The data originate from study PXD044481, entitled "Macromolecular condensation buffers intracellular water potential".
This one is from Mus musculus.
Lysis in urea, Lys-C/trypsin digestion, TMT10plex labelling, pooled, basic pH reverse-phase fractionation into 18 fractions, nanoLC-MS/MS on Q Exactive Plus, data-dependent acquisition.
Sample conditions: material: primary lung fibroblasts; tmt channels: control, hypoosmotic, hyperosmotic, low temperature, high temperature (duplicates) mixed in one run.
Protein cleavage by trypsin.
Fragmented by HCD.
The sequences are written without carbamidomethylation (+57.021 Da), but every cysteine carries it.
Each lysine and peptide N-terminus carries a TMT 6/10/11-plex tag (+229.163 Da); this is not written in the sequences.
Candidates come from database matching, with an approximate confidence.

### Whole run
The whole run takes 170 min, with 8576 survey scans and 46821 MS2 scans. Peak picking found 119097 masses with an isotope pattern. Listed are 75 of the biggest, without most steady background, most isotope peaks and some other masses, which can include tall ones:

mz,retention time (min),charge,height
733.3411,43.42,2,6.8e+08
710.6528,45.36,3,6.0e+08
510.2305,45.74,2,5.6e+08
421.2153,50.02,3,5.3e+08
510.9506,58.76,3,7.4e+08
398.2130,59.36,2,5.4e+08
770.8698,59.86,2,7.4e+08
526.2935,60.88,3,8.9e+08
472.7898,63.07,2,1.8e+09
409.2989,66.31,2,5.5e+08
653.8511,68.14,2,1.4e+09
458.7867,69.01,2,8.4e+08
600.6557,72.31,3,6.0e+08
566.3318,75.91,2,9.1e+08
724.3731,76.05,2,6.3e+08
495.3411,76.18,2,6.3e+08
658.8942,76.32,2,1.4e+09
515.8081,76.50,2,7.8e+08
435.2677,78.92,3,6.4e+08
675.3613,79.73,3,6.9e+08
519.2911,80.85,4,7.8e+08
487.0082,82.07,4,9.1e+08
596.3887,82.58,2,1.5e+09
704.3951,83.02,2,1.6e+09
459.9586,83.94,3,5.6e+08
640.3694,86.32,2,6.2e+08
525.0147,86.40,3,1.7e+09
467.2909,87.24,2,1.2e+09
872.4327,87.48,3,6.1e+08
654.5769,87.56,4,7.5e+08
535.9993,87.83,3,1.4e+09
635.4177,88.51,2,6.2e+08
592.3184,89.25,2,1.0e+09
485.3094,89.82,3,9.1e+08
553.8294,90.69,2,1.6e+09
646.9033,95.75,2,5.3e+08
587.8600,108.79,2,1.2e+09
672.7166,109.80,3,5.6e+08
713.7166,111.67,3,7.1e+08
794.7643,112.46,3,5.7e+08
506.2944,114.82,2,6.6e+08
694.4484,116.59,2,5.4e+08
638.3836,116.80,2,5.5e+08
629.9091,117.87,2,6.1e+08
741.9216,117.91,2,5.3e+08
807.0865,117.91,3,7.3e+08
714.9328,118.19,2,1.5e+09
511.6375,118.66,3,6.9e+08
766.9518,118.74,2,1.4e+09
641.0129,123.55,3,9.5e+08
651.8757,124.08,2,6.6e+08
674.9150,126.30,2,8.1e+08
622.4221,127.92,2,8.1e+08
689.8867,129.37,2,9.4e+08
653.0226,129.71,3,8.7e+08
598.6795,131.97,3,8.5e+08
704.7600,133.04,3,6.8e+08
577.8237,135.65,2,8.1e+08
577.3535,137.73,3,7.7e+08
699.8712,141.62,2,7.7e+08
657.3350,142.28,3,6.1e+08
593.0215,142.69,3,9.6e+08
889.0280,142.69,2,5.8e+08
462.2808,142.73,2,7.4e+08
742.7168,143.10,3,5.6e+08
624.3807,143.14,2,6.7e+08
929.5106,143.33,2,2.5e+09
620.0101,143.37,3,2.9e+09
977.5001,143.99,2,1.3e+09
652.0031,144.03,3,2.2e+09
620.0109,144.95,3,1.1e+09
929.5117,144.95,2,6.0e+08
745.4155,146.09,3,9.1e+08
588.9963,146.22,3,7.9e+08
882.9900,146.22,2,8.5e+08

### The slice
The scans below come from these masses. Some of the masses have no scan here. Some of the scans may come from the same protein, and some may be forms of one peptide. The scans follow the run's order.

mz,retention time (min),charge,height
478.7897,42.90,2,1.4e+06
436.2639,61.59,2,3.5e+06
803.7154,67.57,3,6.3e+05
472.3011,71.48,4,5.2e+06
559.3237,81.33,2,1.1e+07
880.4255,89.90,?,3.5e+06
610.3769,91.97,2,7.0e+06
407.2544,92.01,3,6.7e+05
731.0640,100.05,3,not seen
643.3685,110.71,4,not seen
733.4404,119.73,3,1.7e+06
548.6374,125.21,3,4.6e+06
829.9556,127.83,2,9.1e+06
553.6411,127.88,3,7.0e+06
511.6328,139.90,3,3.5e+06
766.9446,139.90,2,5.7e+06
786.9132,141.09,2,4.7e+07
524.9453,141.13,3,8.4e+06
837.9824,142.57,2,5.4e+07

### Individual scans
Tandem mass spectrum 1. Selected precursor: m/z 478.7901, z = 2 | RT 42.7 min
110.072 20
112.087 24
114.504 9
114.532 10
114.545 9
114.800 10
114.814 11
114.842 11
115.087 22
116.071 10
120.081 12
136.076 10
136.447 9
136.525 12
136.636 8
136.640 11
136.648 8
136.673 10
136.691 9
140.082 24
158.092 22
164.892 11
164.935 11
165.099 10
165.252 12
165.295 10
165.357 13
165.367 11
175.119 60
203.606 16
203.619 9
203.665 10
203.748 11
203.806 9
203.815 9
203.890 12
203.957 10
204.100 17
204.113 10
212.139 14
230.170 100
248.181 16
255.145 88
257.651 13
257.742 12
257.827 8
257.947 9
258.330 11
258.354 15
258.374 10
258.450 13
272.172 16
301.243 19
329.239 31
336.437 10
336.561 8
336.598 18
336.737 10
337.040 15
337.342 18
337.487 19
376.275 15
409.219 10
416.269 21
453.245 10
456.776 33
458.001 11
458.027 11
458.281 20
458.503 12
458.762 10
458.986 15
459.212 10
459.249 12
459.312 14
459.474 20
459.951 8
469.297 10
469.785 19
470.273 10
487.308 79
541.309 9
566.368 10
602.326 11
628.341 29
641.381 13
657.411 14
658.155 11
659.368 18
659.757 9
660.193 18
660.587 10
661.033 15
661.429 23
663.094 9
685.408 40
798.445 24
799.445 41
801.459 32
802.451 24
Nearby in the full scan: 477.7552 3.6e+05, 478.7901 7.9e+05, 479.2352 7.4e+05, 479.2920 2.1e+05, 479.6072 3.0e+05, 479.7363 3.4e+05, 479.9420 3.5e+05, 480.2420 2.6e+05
Identified fragments: 175.119 y(1); 272.172 y(2); 470.273 y(4); 541.309 y(5); 628.341 y(6); 329.239 b(1); 416.269 b(2); 487.308 b(3); 685.408 b(5); 158.092 y(1)-NH3; 255.145 y(2)-NH3; 453.245 y(4)-NH3; 469.297 b(3)-H2O; 301.243 a(1); 459.312 a(3); 657.411 a(5); 469.785 prec-H2O^2+; 112.087 immonium R-NH3; 230.170 whole tag
Best candidate: VSAPTPR [0.95]
Protein: Tyrosine-protein phosphatase non-receptor type (Ptpn14, Q8CE88)

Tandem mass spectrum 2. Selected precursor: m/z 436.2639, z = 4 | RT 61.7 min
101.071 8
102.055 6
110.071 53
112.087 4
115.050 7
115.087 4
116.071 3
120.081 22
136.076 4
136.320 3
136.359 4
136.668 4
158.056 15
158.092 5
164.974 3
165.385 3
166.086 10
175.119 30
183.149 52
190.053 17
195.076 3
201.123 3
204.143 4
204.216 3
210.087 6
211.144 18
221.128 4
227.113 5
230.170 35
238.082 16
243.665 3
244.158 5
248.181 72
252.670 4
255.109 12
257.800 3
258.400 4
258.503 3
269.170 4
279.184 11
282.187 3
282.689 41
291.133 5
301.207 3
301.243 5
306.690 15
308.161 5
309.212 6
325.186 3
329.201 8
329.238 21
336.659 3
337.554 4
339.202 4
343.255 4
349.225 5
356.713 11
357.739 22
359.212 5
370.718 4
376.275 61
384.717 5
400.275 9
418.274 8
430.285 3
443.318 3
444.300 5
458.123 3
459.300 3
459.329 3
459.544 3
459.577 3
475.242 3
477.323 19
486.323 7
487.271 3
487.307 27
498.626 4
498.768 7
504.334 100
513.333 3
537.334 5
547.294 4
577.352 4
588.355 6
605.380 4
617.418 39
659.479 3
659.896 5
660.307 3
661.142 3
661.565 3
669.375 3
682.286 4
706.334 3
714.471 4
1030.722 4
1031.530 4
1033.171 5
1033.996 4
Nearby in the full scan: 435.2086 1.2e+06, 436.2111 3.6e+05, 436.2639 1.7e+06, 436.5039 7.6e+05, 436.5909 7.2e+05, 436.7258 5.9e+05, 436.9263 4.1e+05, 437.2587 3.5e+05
Identified fragments: no assignments
Best candidate: no peptide assigned

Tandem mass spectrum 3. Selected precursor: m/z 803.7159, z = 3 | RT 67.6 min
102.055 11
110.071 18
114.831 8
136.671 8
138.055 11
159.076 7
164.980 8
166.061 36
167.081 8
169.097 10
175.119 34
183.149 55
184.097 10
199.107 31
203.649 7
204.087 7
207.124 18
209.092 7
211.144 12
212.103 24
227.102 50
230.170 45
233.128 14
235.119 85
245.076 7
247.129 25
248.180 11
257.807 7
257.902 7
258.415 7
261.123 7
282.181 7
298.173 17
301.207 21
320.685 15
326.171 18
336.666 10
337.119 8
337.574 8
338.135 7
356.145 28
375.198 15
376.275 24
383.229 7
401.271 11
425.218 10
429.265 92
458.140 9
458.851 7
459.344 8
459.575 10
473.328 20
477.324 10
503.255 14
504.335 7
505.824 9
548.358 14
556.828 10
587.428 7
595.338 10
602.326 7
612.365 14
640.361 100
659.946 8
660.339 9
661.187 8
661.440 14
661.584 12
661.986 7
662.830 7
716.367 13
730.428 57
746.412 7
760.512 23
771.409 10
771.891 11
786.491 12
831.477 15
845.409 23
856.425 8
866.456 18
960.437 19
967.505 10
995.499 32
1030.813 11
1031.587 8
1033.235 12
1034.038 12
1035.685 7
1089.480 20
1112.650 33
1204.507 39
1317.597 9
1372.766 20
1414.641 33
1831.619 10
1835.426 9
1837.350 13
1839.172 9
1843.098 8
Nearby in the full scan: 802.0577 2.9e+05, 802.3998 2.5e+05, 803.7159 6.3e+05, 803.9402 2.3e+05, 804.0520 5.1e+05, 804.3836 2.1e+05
Identified fragments: 175.119 y(1); 375.198 y(3); 503.255 y(4); 602.326 y(5); 716.367 y(6); 845.409 y(7); 960.437 y(8); 1089.480 y(9); 1204.507 y(10); 1317.597 y(11); 1414.641 y(12); 301.207 b(1); 429.265 b(2); 640.361 b(4); 866.456 b(6); 995.499 b(7); 401.271 a(2); 612.365 a(4); 967.505 a(7); 326.171 int. PID; 338.135 int. PEE-H2O; 356.145 int. PEE; 102.055 immonium E; 230.170 whole tag
Best candidate: AQPNPEEPIDEDENVQAER [0.99]
Protein: ATP-binding cassette sub-family A member 6 (Abca6, Q8K441)

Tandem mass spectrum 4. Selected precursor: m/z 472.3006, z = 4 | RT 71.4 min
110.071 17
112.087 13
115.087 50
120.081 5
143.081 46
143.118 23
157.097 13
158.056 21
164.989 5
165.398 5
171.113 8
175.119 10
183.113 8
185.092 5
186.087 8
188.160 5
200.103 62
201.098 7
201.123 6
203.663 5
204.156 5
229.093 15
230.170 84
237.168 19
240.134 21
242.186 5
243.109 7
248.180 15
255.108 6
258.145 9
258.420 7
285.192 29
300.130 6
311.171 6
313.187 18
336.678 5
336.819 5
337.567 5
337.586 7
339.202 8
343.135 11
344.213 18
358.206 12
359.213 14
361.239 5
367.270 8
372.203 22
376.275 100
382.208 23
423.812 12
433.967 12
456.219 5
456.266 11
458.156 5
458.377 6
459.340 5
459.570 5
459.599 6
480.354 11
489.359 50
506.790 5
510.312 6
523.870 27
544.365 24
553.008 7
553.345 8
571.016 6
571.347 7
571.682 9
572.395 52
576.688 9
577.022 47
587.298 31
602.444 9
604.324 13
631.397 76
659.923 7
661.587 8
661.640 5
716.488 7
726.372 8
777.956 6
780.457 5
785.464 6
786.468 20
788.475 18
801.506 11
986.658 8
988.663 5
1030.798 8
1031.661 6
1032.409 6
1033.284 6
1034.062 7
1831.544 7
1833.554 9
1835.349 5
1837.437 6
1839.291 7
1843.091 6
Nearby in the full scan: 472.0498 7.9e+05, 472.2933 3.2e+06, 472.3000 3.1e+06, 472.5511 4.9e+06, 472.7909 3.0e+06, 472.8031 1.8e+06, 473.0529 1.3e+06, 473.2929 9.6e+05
Identified fragments: 376.275 y(1); 367.270 y(2)^2+; 423.812 y(3)^2+; 480.354 y(4)^2+; 523.870 y(5)^2+; 572.395 y(6)^2+; 433.967 y(7)^3+; 344.213 b(1); 587.298 b(3); 372.203 b(4)^2+; 726.372 b(4)-NH3; 456.219 int. DRPS; 112.087 immonium R-NH3; 230.170 whole tag
Best candidate: NQDRPSLLKK [0.99]
Protein: Ceramide synthase 2 (Cers2, Q924Z4)

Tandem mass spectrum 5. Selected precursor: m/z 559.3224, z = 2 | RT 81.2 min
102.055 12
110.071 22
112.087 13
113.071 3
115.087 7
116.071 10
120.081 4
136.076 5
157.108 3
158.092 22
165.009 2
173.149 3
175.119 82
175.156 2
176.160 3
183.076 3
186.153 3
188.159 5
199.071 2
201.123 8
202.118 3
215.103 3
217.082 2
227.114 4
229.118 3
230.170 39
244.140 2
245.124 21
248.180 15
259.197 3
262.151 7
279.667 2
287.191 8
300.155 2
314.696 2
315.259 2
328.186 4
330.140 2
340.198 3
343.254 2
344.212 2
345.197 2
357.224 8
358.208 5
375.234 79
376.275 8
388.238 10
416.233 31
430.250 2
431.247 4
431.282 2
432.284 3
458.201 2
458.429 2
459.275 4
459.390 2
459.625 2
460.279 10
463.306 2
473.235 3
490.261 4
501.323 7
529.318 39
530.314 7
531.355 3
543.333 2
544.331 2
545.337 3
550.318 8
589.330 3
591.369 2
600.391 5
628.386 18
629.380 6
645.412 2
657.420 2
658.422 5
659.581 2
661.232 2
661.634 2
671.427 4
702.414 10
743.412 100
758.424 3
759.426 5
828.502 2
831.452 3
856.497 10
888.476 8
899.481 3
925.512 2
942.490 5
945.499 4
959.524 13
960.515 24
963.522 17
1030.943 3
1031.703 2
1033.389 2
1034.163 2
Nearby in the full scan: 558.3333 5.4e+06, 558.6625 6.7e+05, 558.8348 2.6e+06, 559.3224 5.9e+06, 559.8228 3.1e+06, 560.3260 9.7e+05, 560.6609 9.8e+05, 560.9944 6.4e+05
Identified fragments: 175.119 y(1); 262.151 y(2); 375.234 y(3); 490.261 y(4); 589.330 y(5); 702.414 y(6); 831.452 y(7); 287.191 b(1); 416.233 b(2); 529.318 b(3); 628.386 b(4); 743.412 b(5); 856.497 b(6); 157.108 y(1)-H2O; 158.092 y(1)-NH3; 244.140 y(2)-H2O; 245.124 y(2)-NH3; 357.224 y(3)-H2O; 358.208 y(3)-NH3; 473.235 y(4)-NH3; 925.512 b(7)-H2O; 259.197 a(1); 388.238 a(2); 501.323 a(3); 600.391 a(4); 828.502 a(6); 550.318 prec-H2O^2+; 201.123 int. LS; 215.103 int. VD; 229.118 int. DL; 328.186 int. LVD; 102.055 immonium E; 112.087 immonium R-NH3; 230.170 whole tag
Best candidate: GELVDLSR [0.99]
Protein: Coiled-coil and C2 domain-containing protein 1A (Cc2d1a, Q8K1A6)

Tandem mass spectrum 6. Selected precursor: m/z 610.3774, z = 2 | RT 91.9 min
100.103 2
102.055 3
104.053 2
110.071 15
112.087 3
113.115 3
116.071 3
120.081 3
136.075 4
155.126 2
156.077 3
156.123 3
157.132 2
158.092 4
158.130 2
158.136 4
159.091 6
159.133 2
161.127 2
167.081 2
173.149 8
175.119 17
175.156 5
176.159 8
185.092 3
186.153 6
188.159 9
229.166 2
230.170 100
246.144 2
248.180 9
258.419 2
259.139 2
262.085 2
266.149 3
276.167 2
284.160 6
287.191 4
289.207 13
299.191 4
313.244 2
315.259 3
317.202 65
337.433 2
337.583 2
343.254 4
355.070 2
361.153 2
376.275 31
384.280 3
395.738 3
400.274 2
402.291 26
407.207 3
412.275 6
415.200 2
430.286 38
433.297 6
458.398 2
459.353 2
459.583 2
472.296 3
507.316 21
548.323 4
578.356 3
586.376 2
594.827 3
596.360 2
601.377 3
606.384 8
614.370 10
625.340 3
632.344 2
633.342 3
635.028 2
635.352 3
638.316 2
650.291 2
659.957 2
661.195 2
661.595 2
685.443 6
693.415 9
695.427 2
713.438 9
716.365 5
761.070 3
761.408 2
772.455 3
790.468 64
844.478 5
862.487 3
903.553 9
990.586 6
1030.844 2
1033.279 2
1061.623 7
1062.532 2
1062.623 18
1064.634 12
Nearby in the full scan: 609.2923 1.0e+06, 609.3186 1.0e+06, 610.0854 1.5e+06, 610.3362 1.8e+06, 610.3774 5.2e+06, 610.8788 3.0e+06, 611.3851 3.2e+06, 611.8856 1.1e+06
Identified fragments: 376.275 y(1); 507.316 y(2); 606.384 y(3); 693.415 y(4); 790.468 y(5); 395.738 y(5)^2+; 903.553 y(6); 317.202 b(1); 430.286 b(2); 614.370 b(4); 713.438 b(5); 844.478 b(6); 772.455 y(5)-H2O; 412.275 b(2)-H2O; 596.360 b(4)-H2O; 695.427 b(5)-H2O; 289.207 a(1); 402.291 a(2); 586.376 a(4); 685.443 a(5); 601.377 prec-H2O^2+; 167.081 int. PS-H2O; 185.092 int. PS; 266.149 int. PSV-H2O; 284.160 int. PSV; 415.200 int. PSVM; 104.053 immonium M; 230.170 whole tag
Best candidate: SLPSVMK [0.99]
Protein: Mpv17-like protein 2 (Mpv17l2, Q8VIK2)

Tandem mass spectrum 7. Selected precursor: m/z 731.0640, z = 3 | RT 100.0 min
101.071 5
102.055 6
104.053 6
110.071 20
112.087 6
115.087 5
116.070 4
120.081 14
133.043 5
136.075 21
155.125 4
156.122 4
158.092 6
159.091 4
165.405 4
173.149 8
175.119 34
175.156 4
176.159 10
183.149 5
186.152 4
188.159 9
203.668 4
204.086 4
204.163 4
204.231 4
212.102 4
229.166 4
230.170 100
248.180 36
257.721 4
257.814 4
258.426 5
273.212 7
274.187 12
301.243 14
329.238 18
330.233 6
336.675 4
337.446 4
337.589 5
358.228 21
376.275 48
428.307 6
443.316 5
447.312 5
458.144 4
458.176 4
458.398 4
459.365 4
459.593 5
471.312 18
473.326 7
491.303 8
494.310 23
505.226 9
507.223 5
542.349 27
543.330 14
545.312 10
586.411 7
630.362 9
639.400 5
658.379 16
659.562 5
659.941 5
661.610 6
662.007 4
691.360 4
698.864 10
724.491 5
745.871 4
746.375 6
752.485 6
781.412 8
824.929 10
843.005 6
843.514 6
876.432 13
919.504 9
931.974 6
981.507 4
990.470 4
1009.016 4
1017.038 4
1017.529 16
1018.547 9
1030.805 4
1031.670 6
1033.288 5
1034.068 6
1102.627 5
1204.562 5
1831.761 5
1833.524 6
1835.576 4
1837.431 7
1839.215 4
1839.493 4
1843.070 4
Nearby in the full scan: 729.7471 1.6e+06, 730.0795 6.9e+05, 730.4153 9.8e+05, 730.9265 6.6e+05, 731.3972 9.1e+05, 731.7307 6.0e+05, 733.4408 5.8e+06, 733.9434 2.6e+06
Identified fragments: 175.119 y(1); 494.310 y(6)^2+; 1102.627 y(7); 658.379 y(9)^2+; 824.929 y(12)^2+; 931.974 y(14)^2+; 329.238 b(1); 428.307 b(2); 543.330 b(3); 630.362 b(4); 876.432 b(6); 990.470 b(7); 1204.562 b(9); 781.412 b(10)^2+; 158.092 y(1)-NH3; 301.243 a(1); 101.071 immonium Q; 102.055 immonium E; 104.053 immonium M; 112.087 immonium R-NH3; 230.170 whole tag
Best candidate: VVDSMDNVDKVVQER [0.99]
Protein: Large ribosomal subunit protein uL29m (Mrpl47, Q8K2Y7)

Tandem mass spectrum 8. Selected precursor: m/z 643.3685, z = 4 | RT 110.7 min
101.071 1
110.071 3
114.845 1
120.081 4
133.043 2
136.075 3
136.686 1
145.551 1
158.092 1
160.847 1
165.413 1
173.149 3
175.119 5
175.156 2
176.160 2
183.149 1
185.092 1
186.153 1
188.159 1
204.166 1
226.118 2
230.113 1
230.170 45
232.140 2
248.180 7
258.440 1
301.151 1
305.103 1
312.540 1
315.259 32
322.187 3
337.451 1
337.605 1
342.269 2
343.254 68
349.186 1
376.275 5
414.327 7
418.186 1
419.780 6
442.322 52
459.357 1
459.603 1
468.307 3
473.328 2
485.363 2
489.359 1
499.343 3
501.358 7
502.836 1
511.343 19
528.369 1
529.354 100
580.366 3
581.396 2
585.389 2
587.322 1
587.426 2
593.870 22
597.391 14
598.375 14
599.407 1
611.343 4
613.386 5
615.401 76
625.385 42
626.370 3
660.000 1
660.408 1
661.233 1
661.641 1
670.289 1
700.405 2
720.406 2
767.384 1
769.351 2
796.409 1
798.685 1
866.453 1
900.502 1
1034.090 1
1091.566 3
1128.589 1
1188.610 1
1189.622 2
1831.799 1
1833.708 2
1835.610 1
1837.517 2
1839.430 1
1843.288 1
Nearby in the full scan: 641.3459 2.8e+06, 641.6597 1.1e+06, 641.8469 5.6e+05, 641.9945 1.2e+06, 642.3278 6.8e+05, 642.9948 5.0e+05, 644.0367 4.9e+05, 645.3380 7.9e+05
Identified fragments: 175.119 y(1); 232.140 y(2); 767.384 y(6); 866.453 y(7); 1091.566 y(9); 1188.610 y(10); 587.426 b(1); 419.780 b(4)^2+; 468.307 b(5)^2+; 593.870 b(8)^2+; 158.092 y(1)-NH3; 101.071 immonium Q; 136.075 immonium Y; 230.170 whole tag; 1189.622 y(10) iso1
Best candidate: KPPGPPPGPPPPQVLQMYGR as its M+2 isotope [0.90]
Protein: WW domain-binding protein 11 (Wbp11, Q923D5)

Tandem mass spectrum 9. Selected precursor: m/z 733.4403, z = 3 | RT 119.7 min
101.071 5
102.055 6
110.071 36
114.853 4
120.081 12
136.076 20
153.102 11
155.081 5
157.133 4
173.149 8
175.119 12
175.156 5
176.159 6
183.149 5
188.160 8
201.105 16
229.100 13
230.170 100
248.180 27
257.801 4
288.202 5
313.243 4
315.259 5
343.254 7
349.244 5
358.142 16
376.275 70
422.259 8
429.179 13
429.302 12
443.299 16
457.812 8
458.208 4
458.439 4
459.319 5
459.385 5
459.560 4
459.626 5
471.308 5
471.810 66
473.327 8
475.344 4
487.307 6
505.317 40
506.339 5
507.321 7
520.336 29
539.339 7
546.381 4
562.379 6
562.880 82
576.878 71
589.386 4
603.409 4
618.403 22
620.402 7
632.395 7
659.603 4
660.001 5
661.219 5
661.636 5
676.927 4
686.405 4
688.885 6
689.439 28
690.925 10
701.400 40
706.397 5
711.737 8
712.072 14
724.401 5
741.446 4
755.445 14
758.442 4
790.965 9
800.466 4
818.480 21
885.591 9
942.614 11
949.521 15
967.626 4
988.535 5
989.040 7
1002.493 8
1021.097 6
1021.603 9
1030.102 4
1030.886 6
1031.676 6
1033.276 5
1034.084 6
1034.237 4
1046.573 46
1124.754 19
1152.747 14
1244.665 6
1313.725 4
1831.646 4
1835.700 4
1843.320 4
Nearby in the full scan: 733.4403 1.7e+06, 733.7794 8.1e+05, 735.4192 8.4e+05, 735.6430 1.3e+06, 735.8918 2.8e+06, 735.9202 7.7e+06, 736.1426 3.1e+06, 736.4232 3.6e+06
Identified fragments: 376.275 y(1); 505.317 y(2); 618.403 y(3); 689.439 y(4); 818.480 y(5); 949.521 y(6); 1046.573 y(7); 1313.725 y(10); 343.254 b(1); 885.591 b(4); 443.299 b(4)^2+; 942.614 b(5); 471.810 b(5)^2+; 520.336 b(6)^2+; 1152.747 b(7); 576.878 b(7)^2+; 690.925 b(9)^2+; 755.445 b(10)^2+; 790.965 b(11)^2+; 487.307 y(2)-H2O; 800.466 y(5)-H2O; 315.259 a(1); 1124.754 a(7); 155.081 int. GP; 201.105 int. PM-CO; 229.100 int. PM; 358.142 int. PME; 429.179 int. PMEA; 101.071 immonium Q; 102.055 immonium E; 230.170 whole tag
Best candidate: LKGQGPLPMEAIEK [0.99]
Protein: Coiled-coil and C2 domain-containing protein 1A (Cc2d1a, Q8K1A6)

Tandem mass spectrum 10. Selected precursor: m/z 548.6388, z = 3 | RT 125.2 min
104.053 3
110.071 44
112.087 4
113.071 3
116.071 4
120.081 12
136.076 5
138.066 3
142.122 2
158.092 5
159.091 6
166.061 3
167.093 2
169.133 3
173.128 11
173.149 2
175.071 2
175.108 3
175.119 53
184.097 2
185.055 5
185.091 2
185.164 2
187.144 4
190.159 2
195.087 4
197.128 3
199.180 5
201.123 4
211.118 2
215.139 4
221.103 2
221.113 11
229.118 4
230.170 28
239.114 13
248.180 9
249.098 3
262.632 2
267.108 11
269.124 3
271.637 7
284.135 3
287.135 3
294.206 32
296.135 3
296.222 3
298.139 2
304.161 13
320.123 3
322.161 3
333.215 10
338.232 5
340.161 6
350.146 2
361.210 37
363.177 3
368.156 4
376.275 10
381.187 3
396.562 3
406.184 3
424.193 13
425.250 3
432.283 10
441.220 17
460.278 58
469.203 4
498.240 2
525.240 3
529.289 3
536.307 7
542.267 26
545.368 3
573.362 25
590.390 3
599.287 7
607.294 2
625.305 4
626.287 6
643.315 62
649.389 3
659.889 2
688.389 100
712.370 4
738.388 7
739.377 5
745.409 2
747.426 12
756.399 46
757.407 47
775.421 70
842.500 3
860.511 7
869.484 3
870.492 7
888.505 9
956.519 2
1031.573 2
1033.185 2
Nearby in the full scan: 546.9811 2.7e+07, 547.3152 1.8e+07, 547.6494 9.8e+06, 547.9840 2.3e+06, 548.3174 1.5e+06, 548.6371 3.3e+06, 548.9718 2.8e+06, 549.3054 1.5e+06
Identified fragments: 175.119 y(1); 304.161 y(2); 441.220 y(3); 221.113 y(3)^2+; 542.267 y(4); 271.637 y(4)^2+; 643.315 y(5); 322.161 y(5)^2+; 756.399 y(6); 869.484 y(7); 956.519 y(8); 361.210 b(1); 460.278 b(2); 573.362 b(3); 688.389 b(4); 775.421 b(5); 888.505 b(6); 158.092 y(1)-NH3; 287.135 y(2)-NH3; 424.193 y(3)-NH3; 525.240 y(4)-NH3; 262.632 y(4)-H2O^2+; 625.305 y(5)-H2O; 626.287 y(5)-NH3; 738.388 y(6)-H2O; 739.377 y(6)-NH3; 757.407 b(5)-H2O; 870.492 b(6)-H2O; 333.215 a(1); 432.283 a(2); 545.368 a(3); 747.426 a(5); 860.511 a(6); 173.128 int. SI-CO; 187.144 int. LT-CO; 197.128 int. LT-H2O; 201.123 int. SI; 211.118 int. TH-CO; 215.139 int. LT; 221.103 int. TH-H2O; 229.118 int. LD; 239.114 int. TH; 249.098 int. HE-H2O; 267.108 int. HE; 340.161 int. TTH; 350.146 int. THE-H2O; 368.156 int. THE; 469.203 int. TTHE; 104.053 immonium M; 110.071 immonium H; 112.087 immonium R-NH3; 230.170 whole tag
Best candidate: MVLDSILTTHER [0.99]
Protein: Large ribosomal subunit protein mL48 (Mrpl48, E9QPQ8)

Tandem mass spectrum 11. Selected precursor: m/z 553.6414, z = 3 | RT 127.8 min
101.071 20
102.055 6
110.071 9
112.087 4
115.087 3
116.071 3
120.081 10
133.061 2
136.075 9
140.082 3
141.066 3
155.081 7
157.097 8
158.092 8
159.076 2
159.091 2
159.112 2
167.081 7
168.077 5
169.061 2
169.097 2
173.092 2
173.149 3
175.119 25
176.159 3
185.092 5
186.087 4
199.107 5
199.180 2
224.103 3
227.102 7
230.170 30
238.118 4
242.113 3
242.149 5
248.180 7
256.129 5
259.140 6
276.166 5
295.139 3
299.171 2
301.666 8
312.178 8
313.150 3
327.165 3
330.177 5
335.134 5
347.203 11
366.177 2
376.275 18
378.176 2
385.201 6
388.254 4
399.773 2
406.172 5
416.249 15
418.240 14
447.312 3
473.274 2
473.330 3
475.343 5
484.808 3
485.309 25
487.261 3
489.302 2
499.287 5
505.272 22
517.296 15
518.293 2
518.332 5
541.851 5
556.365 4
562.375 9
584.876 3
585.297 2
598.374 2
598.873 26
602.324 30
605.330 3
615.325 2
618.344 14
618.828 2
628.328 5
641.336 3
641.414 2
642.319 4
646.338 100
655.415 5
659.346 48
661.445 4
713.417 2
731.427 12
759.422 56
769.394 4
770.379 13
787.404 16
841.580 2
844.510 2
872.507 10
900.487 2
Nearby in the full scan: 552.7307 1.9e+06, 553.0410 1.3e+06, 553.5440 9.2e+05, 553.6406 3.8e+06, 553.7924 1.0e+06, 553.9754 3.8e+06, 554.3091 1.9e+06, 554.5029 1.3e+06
Identified fragments: 175.119 y(1); 276.166 y(2); 347.203 y(3); 418.240 y(4); 505.272 y(5); 602.324 y(6); 301.666 y(6)^2+; 659.346 y(7); 330.177 y(7)^2+; 787.404 y(8); 900.487 y(9); 416.249 b(1); 517.296 b(2); 646.338 b(3); 759.422 b(4); 872.507 b(5); 158.092 y(1)-NH3; 259.140 y(2)-NH3; 487.261 y(5)-H2O; 585.297 y(6)-NH3; 641.336 y(7)-H2O; 642.319 y(7)-NH3; 769.394 y(8)-H2O; 770.379 y(8)-NH3; 385.201 y(8)-H2O^2+; 499.287 b(2)-H2O; 628.328 b(3)-H2O; 388.254 a(1); 489.302 a(2); 618.344 a(3); 731.427 a(4); 844.510 a(5); 141.066 int. SA-H2O; 155.081 int. GP; 157.097 int. PS-CO; 159.076 int. SA; 167.081 int. PS-H2O; 173.092 int. AT; 185.092 int. PS; 186.087 int. QG; 224.103 int. GPS-H2O; 238.118 int. PSA-H2O; 242.113 int. GPS; 242.149 int. LQ; 256.129 int. PSA; 299.171 int. LQG; 313.150 int. GPSA; 327.165 int. PSAA; 101.071 immonium Q; 102.055 immonium E; 112.087 immonium R-NH3; 159.091 immonium W; 230.170 whole tag
Best candidate: WTELLQGPSAATR [0.99]
Protein: Syntaxin-6 (Stx6, Q9JKK1)

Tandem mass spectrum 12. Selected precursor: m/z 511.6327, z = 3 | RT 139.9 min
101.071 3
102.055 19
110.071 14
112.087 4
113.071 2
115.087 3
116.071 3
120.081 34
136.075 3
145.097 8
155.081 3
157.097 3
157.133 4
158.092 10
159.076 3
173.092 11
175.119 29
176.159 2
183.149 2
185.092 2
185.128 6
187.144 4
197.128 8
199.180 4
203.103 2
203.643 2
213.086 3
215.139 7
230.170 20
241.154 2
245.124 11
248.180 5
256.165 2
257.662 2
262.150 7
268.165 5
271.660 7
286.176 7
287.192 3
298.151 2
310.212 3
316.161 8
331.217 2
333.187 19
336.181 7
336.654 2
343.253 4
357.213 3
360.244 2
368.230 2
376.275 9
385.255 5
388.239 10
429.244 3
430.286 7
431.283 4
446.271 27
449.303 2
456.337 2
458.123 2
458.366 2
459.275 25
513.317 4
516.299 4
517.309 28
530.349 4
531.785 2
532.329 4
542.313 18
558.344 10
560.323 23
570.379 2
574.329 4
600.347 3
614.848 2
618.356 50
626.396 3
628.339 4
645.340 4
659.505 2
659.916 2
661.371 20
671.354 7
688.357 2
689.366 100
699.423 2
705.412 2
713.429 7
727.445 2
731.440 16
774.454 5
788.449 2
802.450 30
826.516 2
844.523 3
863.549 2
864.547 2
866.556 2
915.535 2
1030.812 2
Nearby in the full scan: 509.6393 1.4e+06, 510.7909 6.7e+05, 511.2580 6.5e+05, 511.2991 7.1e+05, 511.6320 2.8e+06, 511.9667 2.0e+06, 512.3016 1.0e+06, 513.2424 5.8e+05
Identified fragments: 175.119 y(1); 262.150 y(2); 333.187 y(3); 446.271 y(4); 517.309 y(5); 618.356 y(6); 731.440 y(7); 844.523 y(8); 287.192 b(1); 388.239 b(2); 459.275 b(3); 560.323 b(4); 689.366 b(5); 802.450 b(6); 915.535 b(7); 158.092 y(1)-NH3; 245.124 y(2)-NH3; 316.161 y(3)-NH3; 429.244 y(4)-NH3; 600.347 y(6)-H2O; 713.429 y(7)-H2O; 826.516 y(8)-H2O; 614.848 y(12)-H2O^2+; 542.313 b(4)-H2O; 671.354 b(5)-H2O; 360.244 a(2); 431.283 a(3); 532.329 a(4); 661.371 a(5); 774.454 a(6); 145.097 int. TA-CO; 155.081 int. TA-H2O; 157.133 int. AL-CO; 159.076 int. AS; 173.092 int. TA; 185.128 int. AL; 187.144 int. LT-CO; 197.128 int. LT-H2O; 215.139 int. LT; 256.165 int. ALA; 268.165 int. LTA-H2O; 286.176 int. LTA; 357.213 int. TALA; 102.055 immonium E; 112.087 immonium R-NH3; 230.170 whole tag
Best candidate: GTATELLTALASR [0.99]
Protein: F-box/LRR-repeat protein 8 (Fbxl8, Q8CIG9)

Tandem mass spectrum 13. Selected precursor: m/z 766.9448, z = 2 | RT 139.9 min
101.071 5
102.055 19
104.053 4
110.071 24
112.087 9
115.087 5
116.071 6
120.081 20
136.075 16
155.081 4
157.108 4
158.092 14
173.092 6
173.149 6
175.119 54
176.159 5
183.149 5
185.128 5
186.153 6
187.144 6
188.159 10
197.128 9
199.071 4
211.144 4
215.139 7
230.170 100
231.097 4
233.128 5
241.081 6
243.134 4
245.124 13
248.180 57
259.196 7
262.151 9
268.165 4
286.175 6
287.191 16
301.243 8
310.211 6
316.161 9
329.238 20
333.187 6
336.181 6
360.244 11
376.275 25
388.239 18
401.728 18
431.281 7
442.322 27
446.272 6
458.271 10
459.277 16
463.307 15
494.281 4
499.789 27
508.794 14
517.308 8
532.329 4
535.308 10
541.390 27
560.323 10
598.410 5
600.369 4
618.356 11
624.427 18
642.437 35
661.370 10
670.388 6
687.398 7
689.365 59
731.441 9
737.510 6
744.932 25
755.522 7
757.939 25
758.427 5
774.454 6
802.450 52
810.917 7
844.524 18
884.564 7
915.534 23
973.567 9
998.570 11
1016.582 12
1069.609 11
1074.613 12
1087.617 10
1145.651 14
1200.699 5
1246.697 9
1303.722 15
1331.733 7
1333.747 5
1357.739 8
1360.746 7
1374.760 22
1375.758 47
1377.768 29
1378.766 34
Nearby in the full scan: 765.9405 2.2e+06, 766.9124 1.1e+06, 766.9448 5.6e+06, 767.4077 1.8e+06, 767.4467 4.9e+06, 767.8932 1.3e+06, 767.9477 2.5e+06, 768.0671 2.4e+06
Same neutral mass as scan 12, at another charge and at about the same time. Shared peaks include scan 12's y(1), y(2), y(3), y(4), y(5), y(6), y(7) and y(8).
Identified fragments: 175.119 y(1); 262.151 y(2); 333.187 y(3); 446.272 y(4); 517.308 y(5); 618.356 y(6); 731.441 y(7); 844.524 y(8); 973.567 y(9); 1074.613 y(10); 1145.651 y(11); 1246.697 y(12); 287.191 b(1); 388.239 b(2); 459.277 b(3); 560.323 b(4); 689.365 b(5); 802.450 b(6); 915.534 b(7); 1016.582 b(8); 1087.617 b(9); 1200.699 b(10); 157.108 y(1)-H2O; 158.092 y(1)-NH3; 245.124 y(2)-NH3; 316.161 y(3)-NH3; 998.570 b(8)-H2O; 1069.609 b(9)-H2O; 259.196 a(1); 360.244 a(2); 431.281 a(3); 532.329 a(4); 661.370 a(5); 774.454 a(6); 757.939 prec-H2O^2+; 758.427 prec-NH3^2+; 268.165 int. LTA-H2O; 286.175 int. LTA; 102.055 immonium E; 112.087 immonium R-NH3; 230.170 whole tag
Best candidate: GTATELLTALASR [0.99]
Protein: F-box/LRR-repeat protein 8 (Fbxl8, Q8CIG9)

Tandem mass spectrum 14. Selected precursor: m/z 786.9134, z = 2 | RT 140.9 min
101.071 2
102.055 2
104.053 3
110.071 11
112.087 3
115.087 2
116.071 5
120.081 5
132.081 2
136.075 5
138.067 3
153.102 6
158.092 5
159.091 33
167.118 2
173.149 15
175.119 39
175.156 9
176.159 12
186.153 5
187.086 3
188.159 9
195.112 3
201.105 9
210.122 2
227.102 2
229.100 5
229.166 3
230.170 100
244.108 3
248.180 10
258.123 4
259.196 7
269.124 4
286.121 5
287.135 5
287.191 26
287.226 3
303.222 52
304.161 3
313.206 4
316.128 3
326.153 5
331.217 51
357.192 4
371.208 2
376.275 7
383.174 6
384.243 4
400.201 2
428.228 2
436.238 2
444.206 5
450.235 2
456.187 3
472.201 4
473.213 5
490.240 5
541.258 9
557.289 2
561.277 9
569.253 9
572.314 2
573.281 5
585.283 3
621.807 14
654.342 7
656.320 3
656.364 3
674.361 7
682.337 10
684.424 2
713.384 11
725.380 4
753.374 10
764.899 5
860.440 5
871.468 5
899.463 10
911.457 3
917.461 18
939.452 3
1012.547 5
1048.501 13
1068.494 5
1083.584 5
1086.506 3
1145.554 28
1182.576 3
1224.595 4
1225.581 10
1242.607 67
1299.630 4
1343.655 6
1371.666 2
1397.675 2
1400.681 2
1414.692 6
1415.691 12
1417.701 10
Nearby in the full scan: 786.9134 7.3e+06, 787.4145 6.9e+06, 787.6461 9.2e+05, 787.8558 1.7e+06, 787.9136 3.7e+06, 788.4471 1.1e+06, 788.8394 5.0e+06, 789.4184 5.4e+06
Identified fragments: 175.119 y(1); 304.161 y(2); 490.240 y(3); 561.277 y(4); 674.361 y(5); 860.440 y(6); 917.461 y(7); 1048.501 y(8); 1145.554 y(9); 573.281 y(9)^2+; 1242.607 y(10); 621.807 y(10)^2+; 331.217 b(1); 656.364 b(4); 713.384 b(5); 899.463 b(6); 1012.547 b(7); 1083.584 b(8); 158.092 y(1)-NH3; 287.135 y(2)-NH3; 473.213 y(3)-NH3; 1224.595 y(10)-H2O; 1225.581 y(10)-NH3; 303.222 a(1); 871.468 a(6); 167.118 int. PP-CO; 195.112 int. PP; 201.105 int. PM-CO; 229.100 int. PM; 244.108 int. GW; 258.123 int. AW; 286.121 int. PMG; 316.128 int. WE; 326.153 int. PPM; 357.192 int. GWL; 371.208 int. WLA; 383.174 int. PPMG; 428.228 int. GWLA; 472.201 int. PMGW; 557.289 int. WLAW; 569.253 int. PPMGW; 585.283 int. PMGWL; 656.320 int. PMGWLA; 682.337 int. PPMGWL; 102.055 immonium E; 104.053 immonium M; 112.087 immonium R-NH3; 159.091 immonium W; 230.170 whole tag
Best candidate: TPPMGWLAWER [0.99]
Protein: Alpha-N-acetylgalactosaminidase (Naga, Q9QWR8)

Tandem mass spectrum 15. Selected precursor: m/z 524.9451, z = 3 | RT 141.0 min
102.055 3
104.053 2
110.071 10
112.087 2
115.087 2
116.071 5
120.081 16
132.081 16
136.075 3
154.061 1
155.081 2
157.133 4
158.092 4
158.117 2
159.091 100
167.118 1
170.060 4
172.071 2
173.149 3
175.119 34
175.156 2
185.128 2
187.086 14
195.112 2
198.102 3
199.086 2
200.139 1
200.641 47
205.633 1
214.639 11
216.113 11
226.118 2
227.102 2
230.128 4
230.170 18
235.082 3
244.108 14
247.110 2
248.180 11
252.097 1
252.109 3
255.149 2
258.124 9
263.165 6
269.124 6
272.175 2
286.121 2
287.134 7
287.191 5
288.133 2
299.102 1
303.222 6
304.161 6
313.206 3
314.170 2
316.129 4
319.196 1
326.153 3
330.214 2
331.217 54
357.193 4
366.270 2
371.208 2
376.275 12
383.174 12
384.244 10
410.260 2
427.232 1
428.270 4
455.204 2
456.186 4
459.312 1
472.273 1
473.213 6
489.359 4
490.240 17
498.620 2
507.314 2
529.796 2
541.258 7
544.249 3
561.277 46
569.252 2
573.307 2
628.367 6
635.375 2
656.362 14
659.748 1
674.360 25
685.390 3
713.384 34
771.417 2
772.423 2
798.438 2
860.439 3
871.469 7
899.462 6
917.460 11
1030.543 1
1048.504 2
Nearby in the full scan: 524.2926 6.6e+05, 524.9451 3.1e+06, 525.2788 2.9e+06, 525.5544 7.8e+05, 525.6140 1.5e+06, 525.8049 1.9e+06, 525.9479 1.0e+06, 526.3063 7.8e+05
Same neutral mass as scan 14, in a different charge state and at about the same time. The peaks in common include that scan's y(1), y(2), y(3), y(4), y(5), y(6), y(7) and y(8).
Identified fragments: 175.119 y(1); 304.161 y(2); 490.240 y(3); 561.277 y(4); 674.360 y(5); 860.439 y(6); 917.460 y(7); 1048.504 y(8); 331.217 b(1); 428.270 b(2); 656.362 b(4); 713.384 b(5); 899.462 b(6); 158.092 y(1)-NH3; 287.134 y(2)-NH3; 473.213 y(3)-NH3; 544.249 y(4)-NH3; 410.260 b(2)-H2O; 507.314 b(3)-H2O; 303.222 a(1); 628.367 a(4); 685.390 a(5); 871.469 a(6); 157.133 int. LA-CO; 167.118 int. PP-CO; 185.128 int. LA; 195.112 int. PP; 216.113 int. GW-CO; 230.128 int. AW-CO; 244.108 int. GW; 258.124 int. AW; 286.121 int. PMG; 288.133 int. WE-CO; 316.129 int. WE; 326.153 int. PPM; 357.193 int. GWL; 371.208 int. WLA; 383.174 int. PPMG; 569.252 int. PPMGW; 102.055 immonium E; 104.053 immonium M; 112.087 immonium R-NH3; 159.091 immonium W; 230.170 whole tag
Best candidate: TPPMGWLAWER [0.99]
Protein: Alpha-N-acetylgalactosaminidase (Naga, Q9QWR8)

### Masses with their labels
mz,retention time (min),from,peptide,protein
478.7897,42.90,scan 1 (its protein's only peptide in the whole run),VSAPTPR,Ptpn14 (rests on one peptide)
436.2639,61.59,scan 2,not assigned,-
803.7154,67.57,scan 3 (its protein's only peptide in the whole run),AQPNPEEPIDEDENVQAER,Abca6 (rests on one peptide)
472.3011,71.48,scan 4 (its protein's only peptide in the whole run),NQDRPSLLKK,Cers2 (rests on one peptide)
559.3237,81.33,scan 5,GELVDLSR,Cc2d1a
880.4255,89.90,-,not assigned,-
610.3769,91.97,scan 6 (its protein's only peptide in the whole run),SLPSVMK,Mpv17l2 (rests on one peptide)
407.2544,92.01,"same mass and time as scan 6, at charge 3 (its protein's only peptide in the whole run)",SLPSVMK,Mpv17l2 (rests on one peptide)
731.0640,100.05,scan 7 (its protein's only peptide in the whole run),VVDSMDNVDKVVQER,Mrpl47 (rests on one peptide)
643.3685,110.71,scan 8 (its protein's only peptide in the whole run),KPPGPPPGPPPPQVLQMYGR as its M+2 isotope,Wbp11 (rests on one peptide)
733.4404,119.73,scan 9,LKGQGPLPMEAIEK,Cc2d1a
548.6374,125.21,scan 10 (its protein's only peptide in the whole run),MVLDSILTTHER,Mrpl48 (rests on one peptide)
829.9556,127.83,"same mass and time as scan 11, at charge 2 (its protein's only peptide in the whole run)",WTELLQGPSAATR,Stx6 (rests on one peptide)
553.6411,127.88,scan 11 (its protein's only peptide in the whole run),WTELLQGPSAATR,Stx6 (rests on one peptide)
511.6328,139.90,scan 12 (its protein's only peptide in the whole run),GTATELLTALASR,Fbxl8 (rests on one peptide)
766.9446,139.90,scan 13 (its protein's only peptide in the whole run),GTATELLTALASR,Fbxl8 (rests on one peptide)
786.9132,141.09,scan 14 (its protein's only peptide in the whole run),TPPMGWLAWER,Naga (rests on one peptide)
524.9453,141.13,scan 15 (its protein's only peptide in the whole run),TPPMGWLAWER,Naga (rests on one peptide)
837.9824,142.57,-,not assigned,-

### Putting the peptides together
- Scans 5 and 9: 2 peptides of Coiled-coil and C2 domain-containing protein 1A (Cc2d1a, Q8K1A6). These scans cover residues 62-75 and 296-303 of its 943 residues.